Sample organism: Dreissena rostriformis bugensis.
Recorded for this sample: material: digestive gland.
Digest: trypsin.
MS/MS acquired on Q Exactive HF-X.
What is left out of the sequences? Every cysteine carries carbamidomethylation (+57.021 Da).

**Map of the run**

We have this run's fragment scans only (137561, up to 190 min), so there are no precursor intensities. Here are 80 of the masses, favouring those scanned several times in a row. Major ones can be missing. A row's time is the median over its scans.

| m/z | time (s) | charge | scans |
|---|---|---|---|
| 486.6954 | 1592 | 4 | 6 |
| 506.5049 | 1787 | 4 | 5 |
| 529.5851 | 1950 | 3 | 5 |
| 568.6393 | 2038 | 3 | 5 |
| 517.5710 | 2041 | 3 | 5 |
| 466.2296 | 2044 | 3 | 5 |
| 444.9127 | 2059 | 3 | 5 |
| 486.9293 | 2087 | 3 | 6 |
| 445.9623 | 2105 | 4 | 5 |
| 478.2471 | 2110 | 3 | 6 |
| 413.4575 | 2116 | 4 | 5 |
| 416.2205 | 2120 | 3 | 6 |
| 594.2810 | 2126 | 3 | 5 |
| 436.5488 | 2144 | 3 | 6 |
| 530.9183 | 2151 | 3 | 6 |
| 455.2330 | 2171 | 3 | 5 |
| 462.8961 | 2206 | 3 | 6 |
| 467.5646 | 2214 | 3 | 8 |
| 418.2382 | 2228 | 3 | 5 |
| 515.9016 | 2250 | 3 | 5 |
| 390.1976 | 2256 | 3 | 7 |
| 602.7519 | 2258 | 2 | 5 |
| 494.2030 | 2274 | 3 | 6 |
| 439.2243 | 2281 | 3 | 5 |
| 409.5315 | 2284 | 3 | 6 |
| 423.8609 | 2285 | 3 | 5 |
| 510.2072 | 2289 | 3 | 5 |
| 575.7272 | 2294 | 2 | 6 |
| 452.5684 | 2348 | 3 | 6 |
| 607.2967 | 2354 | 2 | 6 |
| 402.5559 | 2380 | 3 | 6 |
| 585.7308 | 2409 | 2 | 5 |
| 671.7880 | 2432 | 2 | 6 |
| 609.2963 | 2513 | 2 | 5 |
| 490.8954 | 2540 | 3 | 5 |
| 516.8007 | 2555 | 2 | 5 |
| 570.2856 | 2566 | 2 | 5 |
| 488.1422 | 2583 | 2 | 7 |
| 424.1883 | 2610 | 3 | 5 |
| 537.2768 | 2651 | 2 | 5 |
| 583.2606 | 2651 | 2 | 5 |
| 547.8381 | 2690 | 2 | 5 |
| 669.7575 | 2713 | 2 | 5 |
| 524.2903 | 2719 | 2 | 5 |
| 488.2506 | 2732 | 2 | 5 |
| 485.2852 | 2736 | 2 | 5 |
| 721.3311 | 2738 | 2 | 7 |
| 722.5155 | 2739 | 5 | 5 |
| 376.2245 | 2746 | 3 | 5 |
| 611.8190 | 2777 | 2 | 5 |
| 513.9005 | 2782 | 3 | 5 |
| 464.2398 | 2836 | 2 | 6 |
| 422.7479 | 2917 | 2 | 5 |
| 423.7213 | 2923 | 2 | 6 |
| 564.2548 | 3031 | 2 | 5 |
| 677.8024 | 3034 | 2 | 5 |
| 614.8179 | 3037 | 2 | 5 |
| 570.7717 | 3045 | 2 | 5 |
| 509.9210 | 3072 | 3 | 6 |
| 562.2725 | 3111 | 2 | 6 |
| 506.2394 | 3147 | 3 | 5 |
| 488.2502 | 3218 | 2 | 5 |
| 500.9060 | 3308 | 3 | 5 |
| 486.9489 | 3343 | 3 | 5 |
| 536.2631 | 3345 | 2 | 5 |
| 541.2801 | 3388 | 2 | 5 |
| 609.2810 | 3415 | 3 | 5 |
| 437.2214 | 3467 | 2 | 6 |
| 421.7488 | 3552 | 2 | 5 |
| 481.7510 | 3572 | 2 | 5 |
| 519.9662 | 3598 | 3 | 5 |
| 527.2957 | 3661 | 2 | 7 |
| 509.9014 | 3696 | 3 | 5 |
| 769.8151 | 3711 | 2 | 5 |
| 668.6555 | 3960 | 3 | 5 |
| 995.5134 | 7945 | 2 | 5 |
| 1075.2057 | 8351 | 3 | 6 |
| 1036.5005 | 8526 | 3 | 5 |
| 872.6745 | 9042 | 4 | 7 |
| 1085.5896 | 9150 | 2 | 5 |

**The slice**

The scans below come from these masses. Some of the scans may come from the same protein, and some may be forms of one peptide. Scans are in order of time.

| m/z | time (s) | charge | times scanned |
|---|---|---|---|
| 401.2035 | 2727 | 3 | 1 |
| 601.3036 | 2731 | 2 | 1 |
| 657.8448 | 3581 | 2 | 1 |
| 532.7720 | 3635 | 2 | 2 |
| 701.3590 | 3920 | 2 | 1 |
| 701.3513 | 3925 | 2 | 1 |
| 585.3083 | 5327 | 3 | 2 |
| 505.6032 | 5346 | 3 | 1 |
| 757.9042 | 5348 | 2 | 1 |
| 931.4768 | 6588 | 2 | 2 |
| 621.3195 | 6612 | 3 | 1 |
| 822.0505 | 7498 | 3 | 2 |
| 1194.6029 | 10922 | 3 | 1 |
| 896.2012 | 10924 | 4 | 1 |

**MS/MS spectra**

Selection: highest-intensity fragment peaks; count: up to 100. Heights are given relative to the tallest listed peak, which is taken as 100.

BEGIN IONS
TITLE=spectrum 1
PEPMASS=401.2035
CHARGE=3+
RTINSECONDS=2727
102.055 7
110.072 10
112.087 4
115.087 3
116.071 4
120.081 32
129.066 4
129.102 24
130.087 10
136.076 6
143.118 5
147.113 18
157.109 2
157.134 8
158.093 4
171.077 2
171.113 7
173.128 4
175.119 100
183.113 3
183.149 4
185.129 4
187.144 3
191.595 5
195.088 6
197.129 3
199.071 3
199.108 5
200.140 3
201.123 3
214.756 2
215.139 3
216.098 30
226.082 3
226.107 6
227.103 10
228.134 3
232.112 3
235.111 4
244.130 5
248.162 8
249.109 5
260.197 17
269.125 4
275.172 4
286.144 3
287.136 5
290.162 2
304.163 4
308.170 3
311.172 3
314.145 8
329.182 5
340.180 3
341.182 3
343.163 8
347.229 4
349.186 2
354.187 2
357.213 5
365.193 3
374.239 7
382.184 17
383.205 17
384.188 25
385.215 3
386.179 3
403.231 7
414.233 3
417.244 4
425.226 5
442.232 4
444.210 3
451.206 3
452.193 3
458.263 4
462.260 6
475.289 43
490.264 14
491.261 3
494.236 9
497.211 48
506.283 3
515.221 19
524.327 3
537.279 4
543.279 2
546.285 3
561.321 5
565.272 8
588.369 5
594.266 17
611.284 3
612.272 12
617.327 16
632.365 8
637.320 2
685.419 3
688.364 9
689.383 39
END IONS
ID: HGIEGAFSGAGAK
Confidence in the match: secure, 98%
Peak assignments: y1 (147.113), y3 (275.172), y5 (403.231), y6 (490.264), b2 (195.088), b3 (308.170), b5 (494.236), b6 (565.272), y1-18 (129.102), y1-17 (130.087), y2-18 (200.140), y2-17 (201.123), y4-17 (329.182), b3-18 (290.162), a6 (537.279), imm E (102.055), imm H (110.072), imm F (120.081)

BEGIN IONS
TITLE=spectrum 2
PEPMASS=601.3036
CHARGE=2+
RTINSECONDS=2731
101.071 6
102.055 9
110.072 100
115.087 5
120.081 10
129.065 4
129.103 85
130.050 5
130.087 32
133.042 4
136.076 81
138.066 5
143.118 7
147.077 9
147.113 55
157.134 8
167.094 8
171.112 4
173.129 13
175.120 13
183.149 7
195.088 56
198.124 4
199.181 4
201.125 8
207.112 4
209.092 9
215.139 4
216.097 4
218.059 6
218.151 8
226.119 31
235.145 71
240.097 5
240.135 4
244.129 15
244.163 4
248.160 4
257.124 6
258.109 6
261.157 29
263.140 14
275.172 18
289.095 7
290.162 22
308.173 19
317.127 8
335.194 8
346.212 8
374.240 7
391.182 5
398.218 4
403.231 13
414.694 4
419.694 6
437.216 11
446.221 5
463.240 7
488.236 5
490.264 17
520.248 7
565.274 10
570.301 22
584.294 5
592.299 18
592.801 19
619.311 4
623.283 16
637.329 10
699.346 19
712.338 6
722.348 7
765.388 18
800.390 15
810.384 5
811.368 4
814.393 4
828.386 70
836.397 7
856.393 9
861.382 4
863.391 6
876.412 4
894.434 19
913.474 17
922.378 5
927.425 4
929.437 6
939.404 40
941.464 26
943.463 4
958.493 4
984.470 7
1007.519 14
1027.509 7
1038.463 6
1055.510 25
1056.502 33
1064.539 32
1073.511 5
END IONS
The same neutral mass as scan 1, in a different charge state and at about the same time. The peaks in common include scan 1's b2, b3, b6, y1, y3, y5 and y6.
ID: HGIEGAFSGAGAK
Confidence in the match: secure, 99%
Peak assignments: y1 (147.113), y2 (218.151), y3 (275.172), y4 (346.212), y5 (403.231), y6 (490.264), y7 (637.329), y9 (765.388), y10 (894.434), y11 (1007.519), y12 (1064.539), b2 (195.088), b3 (308.173), b4 (437.216), b6 (565.274), b7 (712.338), b9 (856.393), b10 (927.425), y1-18 (129.103), y1-17 (130.087), y2-17 (201.125), b3-18 (290.162), b8-18^2 (391.182), b9-18^2 (419.694), a2 (167.094), p-18^2 (592.299), int. SGA (216.097), int. EGA-18 (240.097), int. GAGA (257.124), int. EGA (258.109), imm E (102.055), imm H (110.072), imm F (120.081), p-18^2 iso1 (592.801)

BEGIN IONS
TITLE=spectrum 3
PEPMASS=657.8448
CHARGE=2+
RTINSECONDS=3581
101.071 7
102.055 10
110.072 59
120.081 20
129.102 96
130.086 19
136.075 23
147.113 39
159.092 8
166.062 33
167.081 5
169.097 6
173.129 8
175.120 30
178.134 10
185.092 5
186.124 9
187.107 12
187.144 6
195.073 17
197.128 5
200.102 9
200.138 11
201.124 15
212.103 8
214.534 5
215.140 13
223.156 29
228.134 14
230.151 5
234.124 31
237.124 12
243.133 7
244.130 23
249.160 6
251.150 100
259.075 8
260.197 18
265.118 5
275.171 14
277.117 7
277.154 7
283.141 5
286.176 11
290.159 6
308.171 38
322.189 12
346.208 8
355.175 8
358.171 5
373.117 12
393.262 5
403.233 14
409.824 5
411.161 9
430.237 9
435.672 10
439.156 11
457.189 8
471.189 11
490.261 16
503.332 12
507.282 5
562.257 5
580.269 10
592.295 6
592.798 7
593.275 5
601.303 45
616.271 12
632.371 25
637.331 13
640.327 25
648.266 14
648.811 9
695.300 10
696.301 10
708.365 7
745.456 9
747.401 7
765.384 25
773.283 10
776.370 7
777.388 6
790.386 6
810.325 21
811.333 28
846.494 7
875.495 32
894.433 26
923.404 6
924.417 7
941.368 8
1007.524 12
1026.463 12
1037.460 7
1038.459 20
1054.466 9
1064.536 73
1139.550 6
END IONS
Relative to scan 2, this peptide measures about 113.08 Da heavier. Recurring here: scan 2's y4, y5, y6, y7, y9, y10, y11 and y12. Moved by the same mass: scan 2's b2 to 308.171 (b3 here).
ID: LHGIEGAFSGAGAK
Confidence in the match: secure, 99%
Peak assignments: y1 (147.113), y3 (275.171), y4 (346.208), y5 (403.233), y6 (490.261), y7 (637.331), y8 (708.365), y9 (765.384), y10 (894.433), y11 (1007.524), y12 (1064.536), y13^2 (601.303), b2 (251.150), b3 (308.171), y1-18 (129.102), y1-17 (130.086), y2-18 (200.138), y2-17 (201.124), y13-18^2 (592.295), b3-18 (290.159), a2 (223.156), int. AGA (200.102), imm E (102.055), imm H (110.072), imm F (120.081), y13-18^2 iso1 (592.798)

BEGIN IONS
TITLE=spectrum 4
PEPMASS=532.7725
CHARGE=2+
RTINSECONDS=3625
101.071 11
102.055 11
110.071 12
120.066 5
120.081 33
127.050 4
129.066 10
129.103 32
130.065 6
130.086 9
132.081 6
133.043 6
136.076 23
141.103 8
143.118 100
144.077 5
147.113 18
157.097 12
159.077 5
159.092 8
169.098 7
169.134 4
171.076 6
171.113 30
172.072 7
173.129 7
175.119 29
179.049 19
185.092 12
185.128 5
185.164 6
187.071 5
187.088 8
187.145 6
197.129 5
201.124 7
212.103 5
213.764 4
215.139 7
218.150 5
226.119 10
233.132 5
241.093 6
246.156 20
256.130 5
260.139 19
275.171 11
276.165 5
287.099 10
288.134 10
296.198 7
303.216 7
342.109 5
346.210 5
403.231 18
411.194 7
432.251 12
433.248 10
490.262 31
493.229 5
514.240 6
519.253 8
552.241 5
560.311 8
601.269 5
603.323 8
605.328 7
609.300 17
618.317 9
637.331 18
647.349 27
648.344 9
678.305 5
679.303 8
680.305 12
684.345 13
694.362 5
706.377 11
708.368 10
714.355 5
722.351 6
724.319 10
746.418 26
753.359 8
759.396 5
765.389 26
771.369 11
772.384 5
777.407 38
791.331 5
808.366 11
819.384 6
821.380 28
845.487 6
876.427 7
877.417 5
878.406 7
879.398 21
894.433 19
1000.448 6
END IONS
Against scan 1, this peptide measures about 137.06 Da lighter. Recurring here: scan 1's y1, y3, y5 and y6. Moved by the same mass: that scan's b3 to 171.113 (b2 here).
ID: GIEGAFSGAGAK
Confidence in the match: secure, 99%
Peak assignments: y1 (147.113), y2 (218.150), y3 (275.171), y4 (346.210), y5 (403.231), y6 (490.262), y7 (637.331), y8 (708.368), y9 (765.389), y10 (894.433), b2 (171.113), y1-18 (129.103), y1-17 (130.086), y2-17 (201.124), y10-18 (876.427), a2 (143.118), imm E (102.055), imm F (120.081)

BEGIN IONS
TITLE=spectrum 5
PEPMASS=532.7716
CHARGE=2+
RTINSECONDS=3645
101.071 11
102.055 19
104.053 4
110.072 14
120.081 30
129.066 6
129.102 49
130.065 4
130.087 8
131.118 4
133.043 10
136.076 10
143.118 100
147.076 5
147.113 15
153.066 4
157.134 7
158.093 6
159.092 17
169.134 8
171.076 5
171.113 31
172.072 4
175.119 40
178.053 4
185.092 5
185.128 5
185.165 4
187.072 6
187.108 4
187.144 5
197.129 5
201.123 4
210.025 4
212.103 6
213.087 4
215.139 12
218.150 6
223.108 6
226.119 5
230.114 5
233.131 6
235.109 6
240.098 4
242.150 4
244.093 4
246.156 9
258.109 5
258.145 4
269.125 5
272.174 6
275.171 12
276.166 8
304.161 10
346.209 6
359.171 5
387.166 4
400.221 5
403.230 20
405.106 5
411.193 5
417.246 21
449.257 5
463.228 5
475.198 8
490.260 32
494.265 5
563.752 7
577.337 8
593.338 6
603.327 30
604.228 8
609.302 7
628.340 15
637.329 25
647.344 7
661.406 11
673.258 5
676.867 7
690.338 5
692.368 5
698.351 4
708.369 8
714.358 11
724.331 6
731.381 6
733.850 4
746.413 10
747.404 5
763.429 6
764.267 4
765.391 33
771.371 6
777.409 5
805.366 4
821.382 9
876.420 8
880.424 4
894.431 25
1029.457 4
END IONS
The same precursor as scan 4 and at about the same time. Shared peaks include scan 4's y3, y4, y5, y6, y7, y8, y9 and y10.
ID: GIEGAFSGAGAK
Confidence in the match: secure, 99%
Peak assignments: y1 (147.113), y2 (218.150), y3 (275.171), y4 (346.209), y5 (403.230), y6 (490.260), y7 (637.329), y8 (708.369), y9 (765.391), y10 (894.431), b2 (171.113), y1-18 (129.102), y1-17 (130.087), y2-17 (201.123), y3-17 (258.145), y10-18 (876.420), a2 (143.118), int. EGA-18 (240.098), int. EGA (258.109), imm E (102.055), imm F (120.081)

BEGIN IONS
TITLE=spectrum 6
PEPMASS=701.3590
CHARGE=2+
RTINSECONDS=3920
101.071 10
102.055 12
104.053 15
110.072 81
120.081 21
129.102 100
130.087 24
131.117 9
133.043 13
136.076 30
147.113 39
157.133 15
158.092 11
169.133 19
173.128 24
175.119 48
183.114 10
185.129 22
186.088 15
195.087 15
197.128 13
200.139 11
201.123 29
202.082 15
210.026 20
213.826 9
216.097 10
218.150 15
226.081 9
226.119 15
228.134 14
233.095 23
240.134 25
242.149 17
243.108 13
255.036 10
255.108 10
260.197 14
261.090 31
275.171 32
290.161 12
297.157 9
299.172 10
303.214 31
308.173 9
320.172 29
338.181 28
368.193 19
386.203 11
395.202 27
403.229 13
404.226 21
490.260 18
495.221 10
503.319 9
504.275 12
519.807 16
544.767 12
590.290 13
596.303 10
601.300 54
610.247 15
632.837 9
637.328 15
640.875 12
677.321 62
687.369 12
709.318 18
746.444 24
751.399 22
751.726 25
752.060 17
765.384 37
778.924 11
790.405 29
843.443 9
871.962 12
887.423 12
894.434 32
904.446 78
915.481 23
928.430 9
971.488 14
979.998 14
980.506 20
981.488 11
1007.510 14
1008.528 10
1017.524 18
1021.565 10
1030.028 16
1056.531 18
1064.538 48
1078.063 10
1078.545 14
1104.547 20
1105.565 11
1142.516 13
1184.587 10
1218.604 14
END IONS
Compared with scan 3, the neutral mass is about 87.03 Da heavier. Recurring here: scan 3's y1, y3, y5, y6, y10, y11, y12 and y13^2. Moved by the same mass: scan 3's b2 to 338.181 (b3 here), b3 to 395.202 (b4 here).
ID: SLHGIEGAFSGAGAK
Confidence in the match: secure, 99%
Peak assignments: y1 (147.113), y2 (218.150), y3 (275.171), y5 (403.229), y6 (490.260), y10 (894.434), y11 (1007.510), y12 (1064.538), y13^2 (601.300), b2 (201.123), b3 (338.181), b4 (395.202), b6 (637.328), b8 (765.384), y1-18 (129.102), y1-17 (130.087), y2-18 (200.139), y5-17 (386.203), b2-18 (183.114), b3-18 (320.172), b10-18 (981.488), a2 (173.128), int. GAG (186.088), int. SGA (216.097), int. LHG (308.173), imm E (102.055), imm H (110.072), imm F (120.081)

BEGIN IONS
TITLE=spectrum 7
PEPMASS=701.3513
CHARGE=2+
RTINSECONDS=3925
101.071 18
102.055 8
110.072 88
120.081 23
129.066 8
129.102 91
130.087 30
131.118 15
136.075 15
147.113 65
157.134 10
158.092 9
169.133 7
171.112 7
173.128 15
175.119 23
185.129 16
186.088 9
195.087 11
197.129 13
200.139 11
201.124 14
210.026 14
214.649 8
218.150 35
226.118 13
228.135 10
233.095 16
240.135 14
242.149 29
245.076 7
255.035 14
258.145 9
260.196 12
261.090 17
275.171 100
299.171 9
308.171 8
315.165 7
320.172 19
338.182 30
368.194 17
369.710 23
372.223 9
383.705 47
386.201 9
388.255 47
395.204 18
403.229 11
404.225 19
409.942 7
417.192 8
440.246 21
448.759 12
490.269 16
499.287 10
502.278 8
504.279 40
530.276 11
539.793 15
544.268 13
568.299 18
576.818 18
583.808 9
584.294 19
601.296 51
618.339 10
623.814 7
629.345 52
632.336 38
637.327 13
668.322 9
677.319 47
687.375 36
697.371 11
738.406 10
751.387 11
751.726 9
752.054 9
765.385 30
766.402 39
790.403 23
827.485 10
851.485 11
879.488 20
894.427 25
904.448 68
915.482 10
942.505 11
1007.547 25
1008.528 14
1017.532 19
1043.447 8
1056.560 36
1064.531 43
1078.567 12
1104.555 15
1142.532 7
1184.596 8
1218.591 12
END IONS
Same precursor as scan 6 and at about the same time. Shared peaks include scan 6's y1, y2, y3, y5, y6, y10, y12 and y13^2.
ID: SLHGIEGAFSGAGAK
Confidence in the match: probable, 90%
Peak assignments: y1 (147.113), y2 (218.150), y3 (275.171), y5 (403.229), y6 (490.269), y10 (894.427), y12 (1064.531), y13^2 (601.296), b2 (201.124), b3 (338.182), b4 (395.204), b6 (637.327), b8 (765.385), y1-18 (129.102), y1-17 (130.087), y2-18 (200.139), y3-17 (258.145), y5-17 (386.201), b3-18 (320.172), a2 (173.128), int. GAG (186.088), int. LHG (308.171), imm E (102.055), imm H (110.072), imm F (120.081)

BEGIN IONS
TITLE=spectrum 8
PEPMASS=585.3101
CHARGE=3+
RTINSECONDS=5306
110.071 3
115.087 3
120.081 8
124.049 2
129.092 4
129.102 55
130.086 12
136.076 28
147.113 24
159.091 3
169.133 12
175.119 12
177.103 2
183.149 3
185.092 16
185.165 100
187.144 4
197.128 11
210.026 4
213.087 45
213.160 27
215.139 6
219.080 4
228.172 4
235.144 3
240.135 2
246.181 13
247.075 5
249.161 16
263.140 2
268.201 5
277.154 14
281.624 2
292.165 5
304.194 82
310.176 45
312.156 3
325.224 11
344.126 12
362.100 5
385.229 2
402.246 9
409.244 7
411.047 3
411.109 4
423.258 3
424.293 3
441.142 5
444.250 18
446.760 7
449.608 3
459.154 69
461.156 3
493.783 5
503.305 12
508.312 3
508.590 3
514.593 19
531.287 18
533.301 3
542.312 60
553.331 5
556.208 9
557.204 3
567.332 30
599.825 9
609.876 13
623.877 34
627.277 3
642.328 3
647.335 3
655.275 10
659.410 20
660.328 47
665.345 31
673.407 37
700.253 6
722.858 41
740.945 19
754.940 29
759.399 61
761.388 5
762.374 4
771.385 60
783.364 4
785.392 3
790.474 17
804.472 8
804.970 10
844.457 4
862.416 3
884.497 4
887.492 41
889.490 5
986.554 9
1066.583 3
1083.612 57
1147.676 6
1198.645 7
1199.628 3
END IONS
ID: LVPDMDPAE(+14.02)VE(+14.02)KQVR
Confidence in the match: favoured, 65%
Other possibilities: LVPDMDPAE(+14.02)VEK(+14.02)QVR - outside chance, 25%
Peak assignments, assuming the first: y1 (175.119), y3 (402.246), y8 (986.554), y8^2 (493.783), y9 (1083.612), y9^2 (542.312), y10 (1198.645), y10^2 (599.825), y11^2 (665.345), y12^2 (722.858), y13^2 (771.385), y13^3 (514.593), b2 (213.160), y9-17 (1066.583), y9-18^2 (533.301), y13-18^2 (762.374), a2 (185.165), int. VPD (312.156), int. PDM (344.126), int. DMD (362.100), int. PDMD (459.154), int. PDMDP (556.208)

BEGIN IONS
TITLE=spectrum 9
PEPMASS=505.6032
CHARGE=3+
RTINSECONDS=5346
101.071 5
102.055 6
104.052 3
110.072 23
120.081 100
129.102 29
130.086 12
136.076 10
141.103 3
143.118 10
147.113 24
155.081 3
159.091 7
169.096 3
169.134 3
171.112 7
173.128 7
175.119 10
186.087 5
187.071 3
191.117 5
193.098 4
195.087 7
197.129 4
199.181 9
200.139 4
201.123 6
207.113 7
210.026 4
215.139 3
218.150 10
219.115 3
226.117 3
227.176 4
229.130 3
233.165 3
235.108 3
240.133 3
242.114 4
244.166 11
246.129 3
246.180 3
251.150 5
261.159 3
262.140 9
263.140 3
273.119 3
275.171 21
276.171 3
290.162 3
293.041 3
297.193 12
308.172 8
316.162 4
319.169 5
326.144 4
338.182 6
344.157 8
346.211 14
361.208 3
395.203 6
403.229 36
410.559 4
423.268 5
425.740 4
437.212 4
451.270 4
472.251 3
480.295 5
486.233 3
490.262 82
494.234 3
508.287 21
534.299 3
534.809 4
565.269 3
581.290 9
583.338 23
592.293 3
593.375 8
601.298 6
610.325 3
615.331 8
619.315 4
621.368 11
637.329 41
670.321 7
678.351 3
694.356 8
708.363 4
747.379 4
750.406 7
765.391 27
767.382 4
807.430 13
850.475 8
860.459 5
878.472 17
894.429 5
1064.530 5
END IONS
Relative to scan 6, this peptide measures about 113.08 Da heavier. The peaks in common include that scan's y1, y2, y3, y5, y6, y10, y12 and y13^2. Shifted by that mass: scan 6's b3 to 451.270 (b4 here), b4 to 508.287 (b5 here), b6 to 750.406 (b7 here), b8 to 878.472 (b9 here).
ID: LSLHGIEGAFSGAGAK
Confidence in the match: secure, 99%
Peak assignments: y1 (147.113), y2 (218.150), y3 (275.171), y4 (346.211), y5 (403.229), y6 (490.262), y7 (637.329), y7^2 (319.169), y8 (708.363), y9 (765.391), y10 (894.429), y12 (1064.530), y13^2 (601.298), b2 (201.123), b4 (451.270), b5 (508.287), b6 (621.368), b7 (750.406), b8 (807.430), b9 (878.472), y1-18 (129.102), y1-17 (130.086), y2-18 (200.139), y6-18 (472.251), y7-18 (619.315), y9-18 (747.379), y13-18^2 (592.293), b9-18 (860.459), a2 (173.128), a4 (423.268), a5 (480.295), a6 (593.375), a9 (850.475), int. GI-28 (143.118), int. GI (171.112), int. GAG (186.087), int. EG (187.071), int. HG (195.087), int. FS-28 (207.113), int. FS (235.108), int. LH (251.150), int. SGAG (273.119), int. LHG (308.172), int. SLH (338.182), int. SLHG (395.203), int. HGIE (437.212), imm E (102.055), imm H (110.072), imm F (120.081)

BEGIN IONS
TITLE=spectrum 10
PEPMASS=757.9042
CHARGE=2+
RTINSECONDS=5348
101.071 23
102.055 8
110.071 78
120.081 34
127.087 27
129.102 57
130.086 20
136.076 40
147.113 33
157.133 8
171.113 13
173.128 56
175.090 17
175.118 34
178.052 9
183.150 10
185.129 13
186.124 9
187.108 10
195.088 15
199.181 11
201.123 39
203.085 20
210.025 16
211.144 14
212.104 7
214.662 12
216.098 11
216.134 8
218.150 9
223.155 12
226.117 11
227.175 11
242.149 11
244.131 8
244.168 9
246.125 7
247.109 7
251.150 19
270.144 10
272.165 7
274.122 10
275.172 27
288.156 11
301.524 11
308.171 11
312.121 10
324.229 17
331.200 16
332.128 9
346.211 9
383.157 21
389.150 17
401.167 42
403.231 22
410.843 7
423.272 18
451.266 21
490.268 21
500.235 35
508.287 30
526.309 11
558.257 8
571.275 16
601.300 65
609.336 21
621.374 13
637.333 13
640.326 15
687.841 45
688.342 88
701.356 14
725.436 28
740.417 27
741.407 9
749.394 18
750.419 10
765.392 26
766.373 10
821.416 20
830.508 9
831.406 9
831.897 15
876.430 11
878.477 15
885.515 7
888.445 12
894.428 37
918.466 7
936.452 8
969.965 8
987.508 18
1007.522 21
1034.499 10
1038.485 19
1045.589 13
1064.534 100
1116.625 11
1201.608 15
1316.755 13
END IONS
The same neutral mass as scan 9, in a different charge state and at about the same time. Recurring here: that scan's y4, y5, y6, y7, y9, y10, y12 and y13^2.
ID: LSLHGIEGAFSGAGAK
Confidence in the match: secure, 99%
Peak assignments: y1 (147.113), y2 (218.150), y3 (275.172), y4 (346.211), y5 (403.231), y6 (490.268), y7 (637.333), y9 (765.392), y10 (894.428), y11 (1007.522), y12 (1064.534), y13 (1201.608), y13^2 (601.300), y15^2 (701.356), b2 (201.123), b4 (451.266), b5 (508.287), b6 (621.374), b7 (750.419), b9 (878.477), y1-18 (129.102), y1-17 (130.086), y10-18 (876.430), b14-18^2 (640.326), a2 (173.128), a4 (423.272), p-17^2 (749.394), int. SGA (216.098), int. LHG (308.171), imm E (102.055), imm H (110.071), imm F (120.081)

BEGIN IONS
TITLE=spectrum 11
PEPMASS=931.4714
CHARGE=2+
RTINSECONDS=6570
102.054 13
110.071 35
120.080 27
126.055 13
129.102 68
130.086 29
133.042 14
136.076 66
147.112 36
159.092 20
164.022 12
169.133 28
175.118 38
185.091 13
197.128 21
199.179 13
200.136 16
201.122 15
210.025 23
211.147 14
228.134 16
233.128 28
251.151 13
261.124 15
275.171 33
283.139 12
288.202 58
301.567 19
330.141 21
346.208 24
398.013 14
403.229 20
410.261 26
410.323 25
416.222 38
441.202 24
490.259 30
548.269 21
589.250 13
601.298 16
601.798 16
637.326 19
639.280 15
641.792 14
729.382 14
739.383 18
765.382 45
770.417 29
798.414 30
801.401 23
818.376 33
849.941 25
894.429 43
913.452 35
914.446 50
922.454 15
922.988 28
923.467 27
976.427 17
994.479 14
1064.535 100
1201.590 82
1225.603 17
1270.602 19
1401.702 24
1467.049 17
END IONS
Against scan 10, this peptide measures about 347.13 Da heavier. Recurring here: that scan's y5, y6, y7, y9, y10, y12, y13 and y13^2. Moved by the same mass: that scan's b2 to 548.269 (b5 here), b4 to 798.414 (b7 here), b9 to 1225.603 (b12 here).
ID: YPSLSLHGIEGAFSGAGAK
Confidence in the match: secure, 99%
Peak assignments: y1 (147.112), y3 (275.171), y4 (346.208), y5 (403.229), y6 (490.259), y7 (637.326), y9 (765.382), y10 (894.429), y12 (1064.535), y13 (1201.590), y13^2 (601.298), y15 (1401.702), y18^2 (849.941), b2 (261.124), b5 (548.269), b7 (798.414), b12 (1225.603), y1-18 (129.102), y1-17 (130.086), y2-17 (201.122), b3-18 (330.141), a2 (233.128), a7 (770.417), p-18^2 (922.454), int. PS (185.091), int. LH (251.151), imm E (102.054), imm H (110.071), imm F (120.080), imm Y (136.076), y13^2 iso1 (601.798)

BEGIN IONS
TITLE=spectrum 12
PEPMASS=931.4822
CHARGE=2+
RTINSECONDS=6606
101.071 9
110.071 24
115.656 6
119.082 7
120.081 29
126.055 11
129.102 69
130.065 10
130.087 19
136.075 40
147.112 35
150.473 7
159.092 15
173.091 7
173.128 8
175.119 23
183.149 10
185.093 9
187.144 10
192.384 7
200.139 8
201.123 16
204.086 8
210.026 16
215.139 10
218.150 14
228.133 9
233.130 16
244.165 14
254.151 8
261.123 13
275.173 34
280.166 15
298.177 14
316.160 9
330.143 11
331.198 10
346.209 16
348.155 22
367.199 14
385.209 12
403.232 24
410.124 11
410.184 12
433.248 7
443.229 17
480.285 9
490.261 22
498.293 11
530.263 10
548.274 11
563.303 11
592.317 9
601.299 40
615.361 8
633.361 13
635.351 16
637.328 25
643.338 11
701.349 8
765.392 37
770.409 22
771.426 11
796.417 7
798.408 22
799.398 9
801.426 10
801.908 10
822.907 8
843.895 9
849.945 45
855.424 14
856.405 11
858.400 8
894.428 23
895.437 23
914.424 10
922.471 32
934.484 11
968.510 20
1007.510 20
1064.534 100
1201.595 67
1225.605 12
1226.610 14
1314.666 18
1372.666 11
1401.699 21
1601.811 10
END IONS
The same precursor as scan 11. The peaks in common include that scan's y7, y9, y10, y12, y13, y13^2, y15 and y18^2.
ID: YPSLSLHGIEGAFSGAGAK
Confidence in the match: probable, 90%
Peak assignments: y1 (147.112), y2 (218.150), y3 (275.173), y4 (346.209), y5 (403.232), y6 (490.261), y7 (637.328), y9 (765.392), y10 (894.428), y11 (1007.510), y12 (1064.534), y13 (1201.595), y13^2 (601.299), y14 (1314.666), y15 (1401.699), y15^2 (701.349), y17 (1601.811), y17^2 (801.426), y18^2 (849.945), b2 (261.123), b3 (348.155), b5 (548.274), b7 (798.408), b8 (855.424), b9 (968.510), b12 (1225.605), b13 (1372.666), b17^2 (822.907), y1-18 (129.102), y1-17 (130.087), y2-18 (200.139), y2-17 (201.123), b3-18 (330.143), b4-18 (443.229), b5-18 (530.263), b6-18 (643.338), a2 (233.130), p-18^2 (922.471), int. PS (185.093), int. PSL-18 (280.166), int. PSL (298.177), int. PSLS (385.209), int. PSLSL (498.293), int. PSLSLH (635.351), imm H (110.071), imm F (120.081), imm Y (136.075), y10 iso1 (895.437), b12 iso1 (1226.610)

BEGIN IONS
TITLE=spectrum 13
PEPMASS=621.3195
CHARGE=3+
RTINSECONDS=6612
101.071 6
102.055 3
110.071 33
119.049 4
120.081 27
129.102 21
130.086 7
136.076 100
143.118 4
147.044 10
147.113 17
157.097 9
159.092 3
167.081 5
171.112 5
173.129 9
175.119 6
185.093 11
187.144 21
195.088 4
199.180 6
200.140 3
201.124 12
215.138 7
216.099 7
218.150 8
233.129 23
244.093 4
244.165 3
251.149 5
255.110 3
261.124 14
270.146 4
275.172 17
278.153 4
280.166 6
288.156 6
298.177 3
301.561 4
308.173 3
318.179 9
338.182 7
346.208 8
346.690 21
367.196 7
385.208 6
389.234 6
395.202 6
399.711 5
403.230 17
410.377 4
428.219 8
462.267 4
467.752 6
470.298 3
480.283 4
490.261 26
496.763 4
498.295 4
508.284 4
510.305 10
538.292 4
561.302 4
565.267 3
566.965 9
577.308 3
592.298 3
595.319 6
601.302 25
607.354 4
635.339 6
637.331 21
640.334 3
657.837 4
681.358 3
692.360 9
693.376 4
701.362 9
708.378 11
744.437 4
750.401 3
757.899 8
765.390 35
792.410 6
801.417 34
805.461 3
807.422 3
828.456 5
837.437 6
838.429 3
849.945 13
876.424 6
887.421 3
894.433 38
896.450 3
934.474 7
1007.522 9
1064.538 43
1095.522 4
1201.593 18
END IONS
The same neutral mass as scan 11, in a different charge state. Recurring here: that scan's y6, y7, y9, y10, y12, y13, y13^2 and y18^2.
ID: YPSLSLHGIEGAFSGAGAK
Confidence in the match: secure, 99%
Peak assignments: y1 (147.113), y2 (218.150), y3 (275.172), y4 (346.208), y5 (403.230), y6 (490.261), y7 (637.331), y9 (765.390), y10 (894.433), y11 (1007.522), y12 (1064.538), y13 (1201.593), y13^2 (601.302), y15^2 (701.362), y16^2 (757.899), y17^2 (801.417), y18^2 (849.945), y18^3 (566.965), b2 (261.124), b7^2 (399.711), b8^2 (428.219), y1-18 (129.102), y1-17 (130.086), y2-18 (200.140), y2-17 (201.124), y10-18 (876.424), y13-18^2 (592.298), y15-18^2 (692.360), y17-18^2 (792.410), a2 (233.129), int. GI-28 (143.118), int. PS-28 (157.097), int. PS-18 (167.081), int. GI (171.112), int. PS (185.093), int. HG (195.088), int. SGA (216.099), int. LH (251.149), int. SLS-18 (270.146), int. PSL-18 (280.166), int. SLS (288.156), int. PSL (298.177), int. LHG (308.173), int. SLH (338.182), int. PSLS (385.208), int. SLHG (395.202), int. PSLSL (498.295), imm E (102.055), imm H (110.071), imm F (120.081), imm Y (136.076)

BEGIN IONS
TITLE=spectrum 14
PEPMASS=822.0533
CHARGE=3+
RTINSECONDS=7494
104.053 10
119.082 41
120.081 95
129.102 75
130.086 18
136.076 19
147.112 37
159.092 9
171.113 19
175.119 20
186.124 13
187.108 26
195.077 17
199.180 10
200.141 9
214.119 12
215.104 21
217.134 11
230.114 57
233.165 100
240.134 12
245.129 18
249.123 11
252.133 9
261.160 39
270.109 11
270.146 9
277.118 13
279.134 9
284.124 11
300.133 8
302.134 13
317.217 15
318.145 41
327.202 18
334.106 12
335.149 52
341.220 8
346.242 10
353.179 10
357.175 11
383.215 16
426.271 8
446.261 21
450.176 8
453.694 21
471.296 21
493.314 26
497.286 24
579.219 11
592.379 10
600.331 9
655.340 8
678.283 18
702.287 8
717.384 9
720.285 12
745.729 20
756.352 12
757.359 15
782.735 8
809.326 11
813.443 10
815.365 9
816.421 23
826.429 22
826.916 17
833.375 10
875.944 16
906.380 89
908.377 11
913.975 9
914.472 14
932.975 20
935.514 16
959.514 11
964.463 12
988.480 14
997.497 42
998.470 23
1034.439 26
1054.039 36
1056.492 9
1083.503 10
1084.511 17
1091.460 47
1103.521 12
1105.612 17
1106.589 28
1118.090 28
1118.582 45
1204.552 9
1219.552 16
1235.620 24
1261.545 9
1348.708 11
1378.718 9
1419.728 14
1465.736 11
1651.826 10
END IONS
ID: FIFEGM(+15.99)EESGSEGLDDLVFAKK
Confidence in the match: probable, 90%
Peak assignments: y1 (147.112), y3 (346.242), y4 (493.314), y5 (592.379), y8 (935.514), y10 (1105.612), y13 (1378.718), y14 (1465.736), y18^2 (964.463), b2 (261.160), y1-18 (129.102), y1-17 (130.086), a2 (233.165), int. EGM(+15.99) (334.106), imm M (104.053), imm F (120.081)

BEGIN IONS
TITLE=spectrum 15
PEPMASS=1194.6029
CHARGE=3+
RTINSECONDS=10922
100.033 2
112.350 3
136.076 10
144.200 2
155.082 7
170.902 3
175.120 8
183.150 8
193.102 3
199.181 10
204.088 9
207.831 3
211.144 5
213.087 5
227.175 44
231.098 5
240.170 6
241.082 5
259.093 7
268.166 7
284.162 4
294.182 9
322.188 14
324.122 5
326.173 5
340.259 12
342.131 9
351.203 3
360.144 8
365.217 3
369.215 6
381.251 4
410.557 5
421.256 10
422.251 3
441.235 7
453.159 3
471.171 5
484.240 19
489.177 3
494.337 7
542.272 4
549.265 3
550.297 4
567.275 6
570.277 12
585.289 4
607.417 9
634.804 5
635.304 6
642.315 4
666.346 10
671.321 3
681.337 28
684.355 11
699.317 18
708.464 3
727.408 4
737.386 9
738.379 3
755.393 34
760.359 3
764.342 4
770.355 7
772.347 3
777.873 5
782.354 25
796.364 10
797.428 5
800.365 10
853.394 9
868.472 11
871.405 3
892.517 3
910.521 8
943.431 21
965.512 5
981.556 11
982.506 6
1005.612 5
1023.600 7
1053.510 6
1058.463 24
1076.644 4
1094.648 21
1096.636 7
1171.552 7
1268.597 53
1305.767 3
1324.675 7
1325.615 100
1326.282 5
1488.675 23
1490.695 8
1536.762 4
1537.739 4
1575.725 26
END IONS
ID: ILIPGITDTVAP(+15.99)LTEEETLAYGPIDFDMEVFR
Confidence in the match: secure, 99%
Peak assignments: y1 (175.120), y2 (322.188), y3 (421.256), y4 (550.297), y5 (681.337), y6 (796.364), y7 (943.431), y8 (1058.463), y9 (1171.552), y10 (1268.597), y10^2 (634.804), y11 (1325.615), y12 (1488.675), b2 (227.175), b3 (340.259), b5 (494.337), b6 (607.417), b7 (708.464), b10 (1023.600), b11 (1094.648), b10-18 (1005.612), b11-18 (1076.644), a2 (199.181), int. PG (155.082), int. IP-28 (183.150), int. IP (211.144), int. TE-18 (213.087), int. TE (231.098), int. EE-18 (241.082), int. EE (259.093), int. IPG (268.166), int. VAP(+15.99) (284.162), int. PID (326.173), int. PGIT (369.215), int. LIPG (381.251), int. PGITD (484.240), int. PGITDT (585.289), imm Y (136.076), y10^2 iso1 (635.304)

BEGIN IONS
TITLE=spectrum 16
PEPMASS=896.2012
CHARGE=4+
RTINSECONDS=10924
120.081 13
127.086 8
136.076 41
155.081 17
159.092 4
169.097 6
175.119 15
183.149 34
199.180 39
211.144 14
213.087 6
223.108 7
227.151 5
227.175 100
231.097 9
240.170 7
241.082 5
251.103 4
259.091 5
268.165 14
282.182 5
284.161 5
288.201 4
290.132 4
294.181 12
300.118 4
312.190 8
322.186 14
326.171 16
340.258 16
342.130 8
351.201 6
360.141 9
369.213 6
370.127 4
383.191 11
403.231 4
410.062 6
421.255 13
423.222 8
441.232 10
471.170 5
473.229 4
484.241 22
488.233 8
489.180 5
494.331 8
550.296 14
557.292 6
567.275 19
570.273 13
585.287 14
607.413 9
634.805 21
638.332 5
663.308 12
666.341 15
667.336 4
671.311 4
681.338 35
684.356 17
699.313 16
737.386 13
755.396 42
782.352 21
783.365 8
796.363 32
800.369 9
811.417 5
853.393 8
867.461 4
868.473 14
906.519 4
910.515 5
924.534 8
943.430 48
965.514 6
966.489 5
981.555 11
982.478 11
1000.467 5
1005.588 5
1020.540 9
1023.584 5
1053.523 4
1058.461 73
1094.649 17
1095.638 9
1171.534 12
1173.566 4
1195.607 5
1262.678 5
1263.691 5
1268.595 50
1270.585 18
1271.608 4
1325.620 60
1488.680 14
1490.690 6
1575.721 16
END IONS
The same neutral mass as scan 15, in a different charge state and at about the same time. The peaks in common include that scan's y6, y7, y8, y9, y10, y10^2, y11 and y12.
ID: ILIPGITDTVAP(+15.99)LTEEETLAYGPIDFDMEVFR
Confidence in the match: secure, 99%
Peak assignments: y1 (175.119), y2 (322.186), y3 (421.255), y4 (550.296), y5 (681.338), y6 (796.363), y7 (943.430), y8 (1058.461), y9 (1171.534), y10 (1268.595), y10^2 (634.805), y11 (1325.620), y11^2 (663.308), y12 (1488.680), b2 (227.175), b3 (340.258), b5 (494.331), b6 (607.413), b9 (924.534), b11 (1094.649), b9-18 (906.519), b10-18 (1005.588), a2 (199.180), int. PG-28 (127.086), int. PG (155.081), int. IP-28 (183.149), int. IP (211.144), int. TE-18 (213.087), int. TE (231.097), int. EE-18 (241.082), int. EE (259.091), int. IPG (268.165), int. VAP(+15.99) (284.161), int. PID (326.171), int. TEE-18 (342.130), int. TEE (360.141), int. PGIT (369.213), int. GPID (383.191), int. PGITD (484.241), int. TEEE (489.180), int. PGITDT (585.287), imm F (120.081), imm Y (136.076)

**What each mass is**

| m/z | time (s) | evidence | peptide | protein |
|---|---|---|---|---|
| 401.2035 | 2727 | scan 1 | HGIEGAFSGAGAK | Peptidase M20 dimerisation domain-containing protein (A0A9D4RS62) |
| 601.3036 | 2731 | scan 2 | HGIEGAFSGAGAK | Peptidase M20 dimerisation domain-containing protein (A0A9D4RS62) |
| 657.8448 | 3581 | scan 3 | LHGIEGAFSGAGAK | Peptidase M20 dimerisation domain-containing protein (A0A9D4RS62) |
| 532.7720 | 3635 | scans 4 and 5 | GIEGAFSGAGAK | Peptidase M20 dimerisation domain-containing protein (A0A9D4RS62) |
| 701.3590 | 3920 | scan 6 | SLHGIEGAFSGAGAK | Peptidase M20 dimerisation domain-containing protein (A0A9D4RS62) |
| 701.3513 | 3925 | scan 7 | SLHGIEGAFSGAGAK | Peptidase M20 dimerisation domain-containing protein (A0A9D4RS62) |
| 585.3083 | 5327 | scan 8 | LVPDMDPAE(+14.02)VE(+14.02)KQVR (site uncertain) | Peptidase M20 dimerisation domain-containing protein (A0A9D4RS62) |
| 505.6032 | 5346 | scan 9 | LSLHGIEGAFSGAGAK | Peptidase M20 dimerisation domain-containing protein (A0A9D4RS62) |
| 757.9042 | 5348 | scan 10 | LSLHGIEGAFSGAGAK | Peptidase M20 dimerisation domain-containing protein (A0A9D4RS62) |
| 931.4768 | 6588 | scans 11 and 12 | YPSLSLHGIEGAFSGAGAK | Peptidase M20 dimerisation domain-containing protein (A0A9D4RS62) |
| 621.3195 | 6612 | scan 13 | YPSLSLHGIEGAFSGAGAK | Peptidase M20 dimerisation domain-containing protein (A0A9D4RS62) |
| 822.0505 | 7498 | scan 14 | FIFEGM(+15.99)EESGSEGLDDLVFAKK | Peptidase M20 dimerisation domain-containing protein (A0A9D4RS62) |
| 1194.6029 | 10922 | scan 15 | ILIPGITDTVAP(+15.99)LTEEETLAYGPIDFDMEVFR | Peptidase M20 dimerisation domain-containing protein (A0A9D4RS62) |
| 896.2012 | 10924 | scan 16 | ILIPGITDTVAP(+15.99)LTEEETLAYGPIDFDMEVFR | Peptidase M20 dimerisation domain-containing protein (A0A9D4RS62) |

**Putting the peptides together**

- Scans 1, 2, 3, 4, 5, 6, 7, 8, 9, 10, 11, 12, 13, 14, 15 and 16: 9 peptides of Peptidase M20 dimerisation domain-containing protein (DPMN_000796, A0A9D4RS62, Dreissena polymorpha). These scans cover residues 157-178, 254-285, 308-326 and 341-355 of its 458 residues.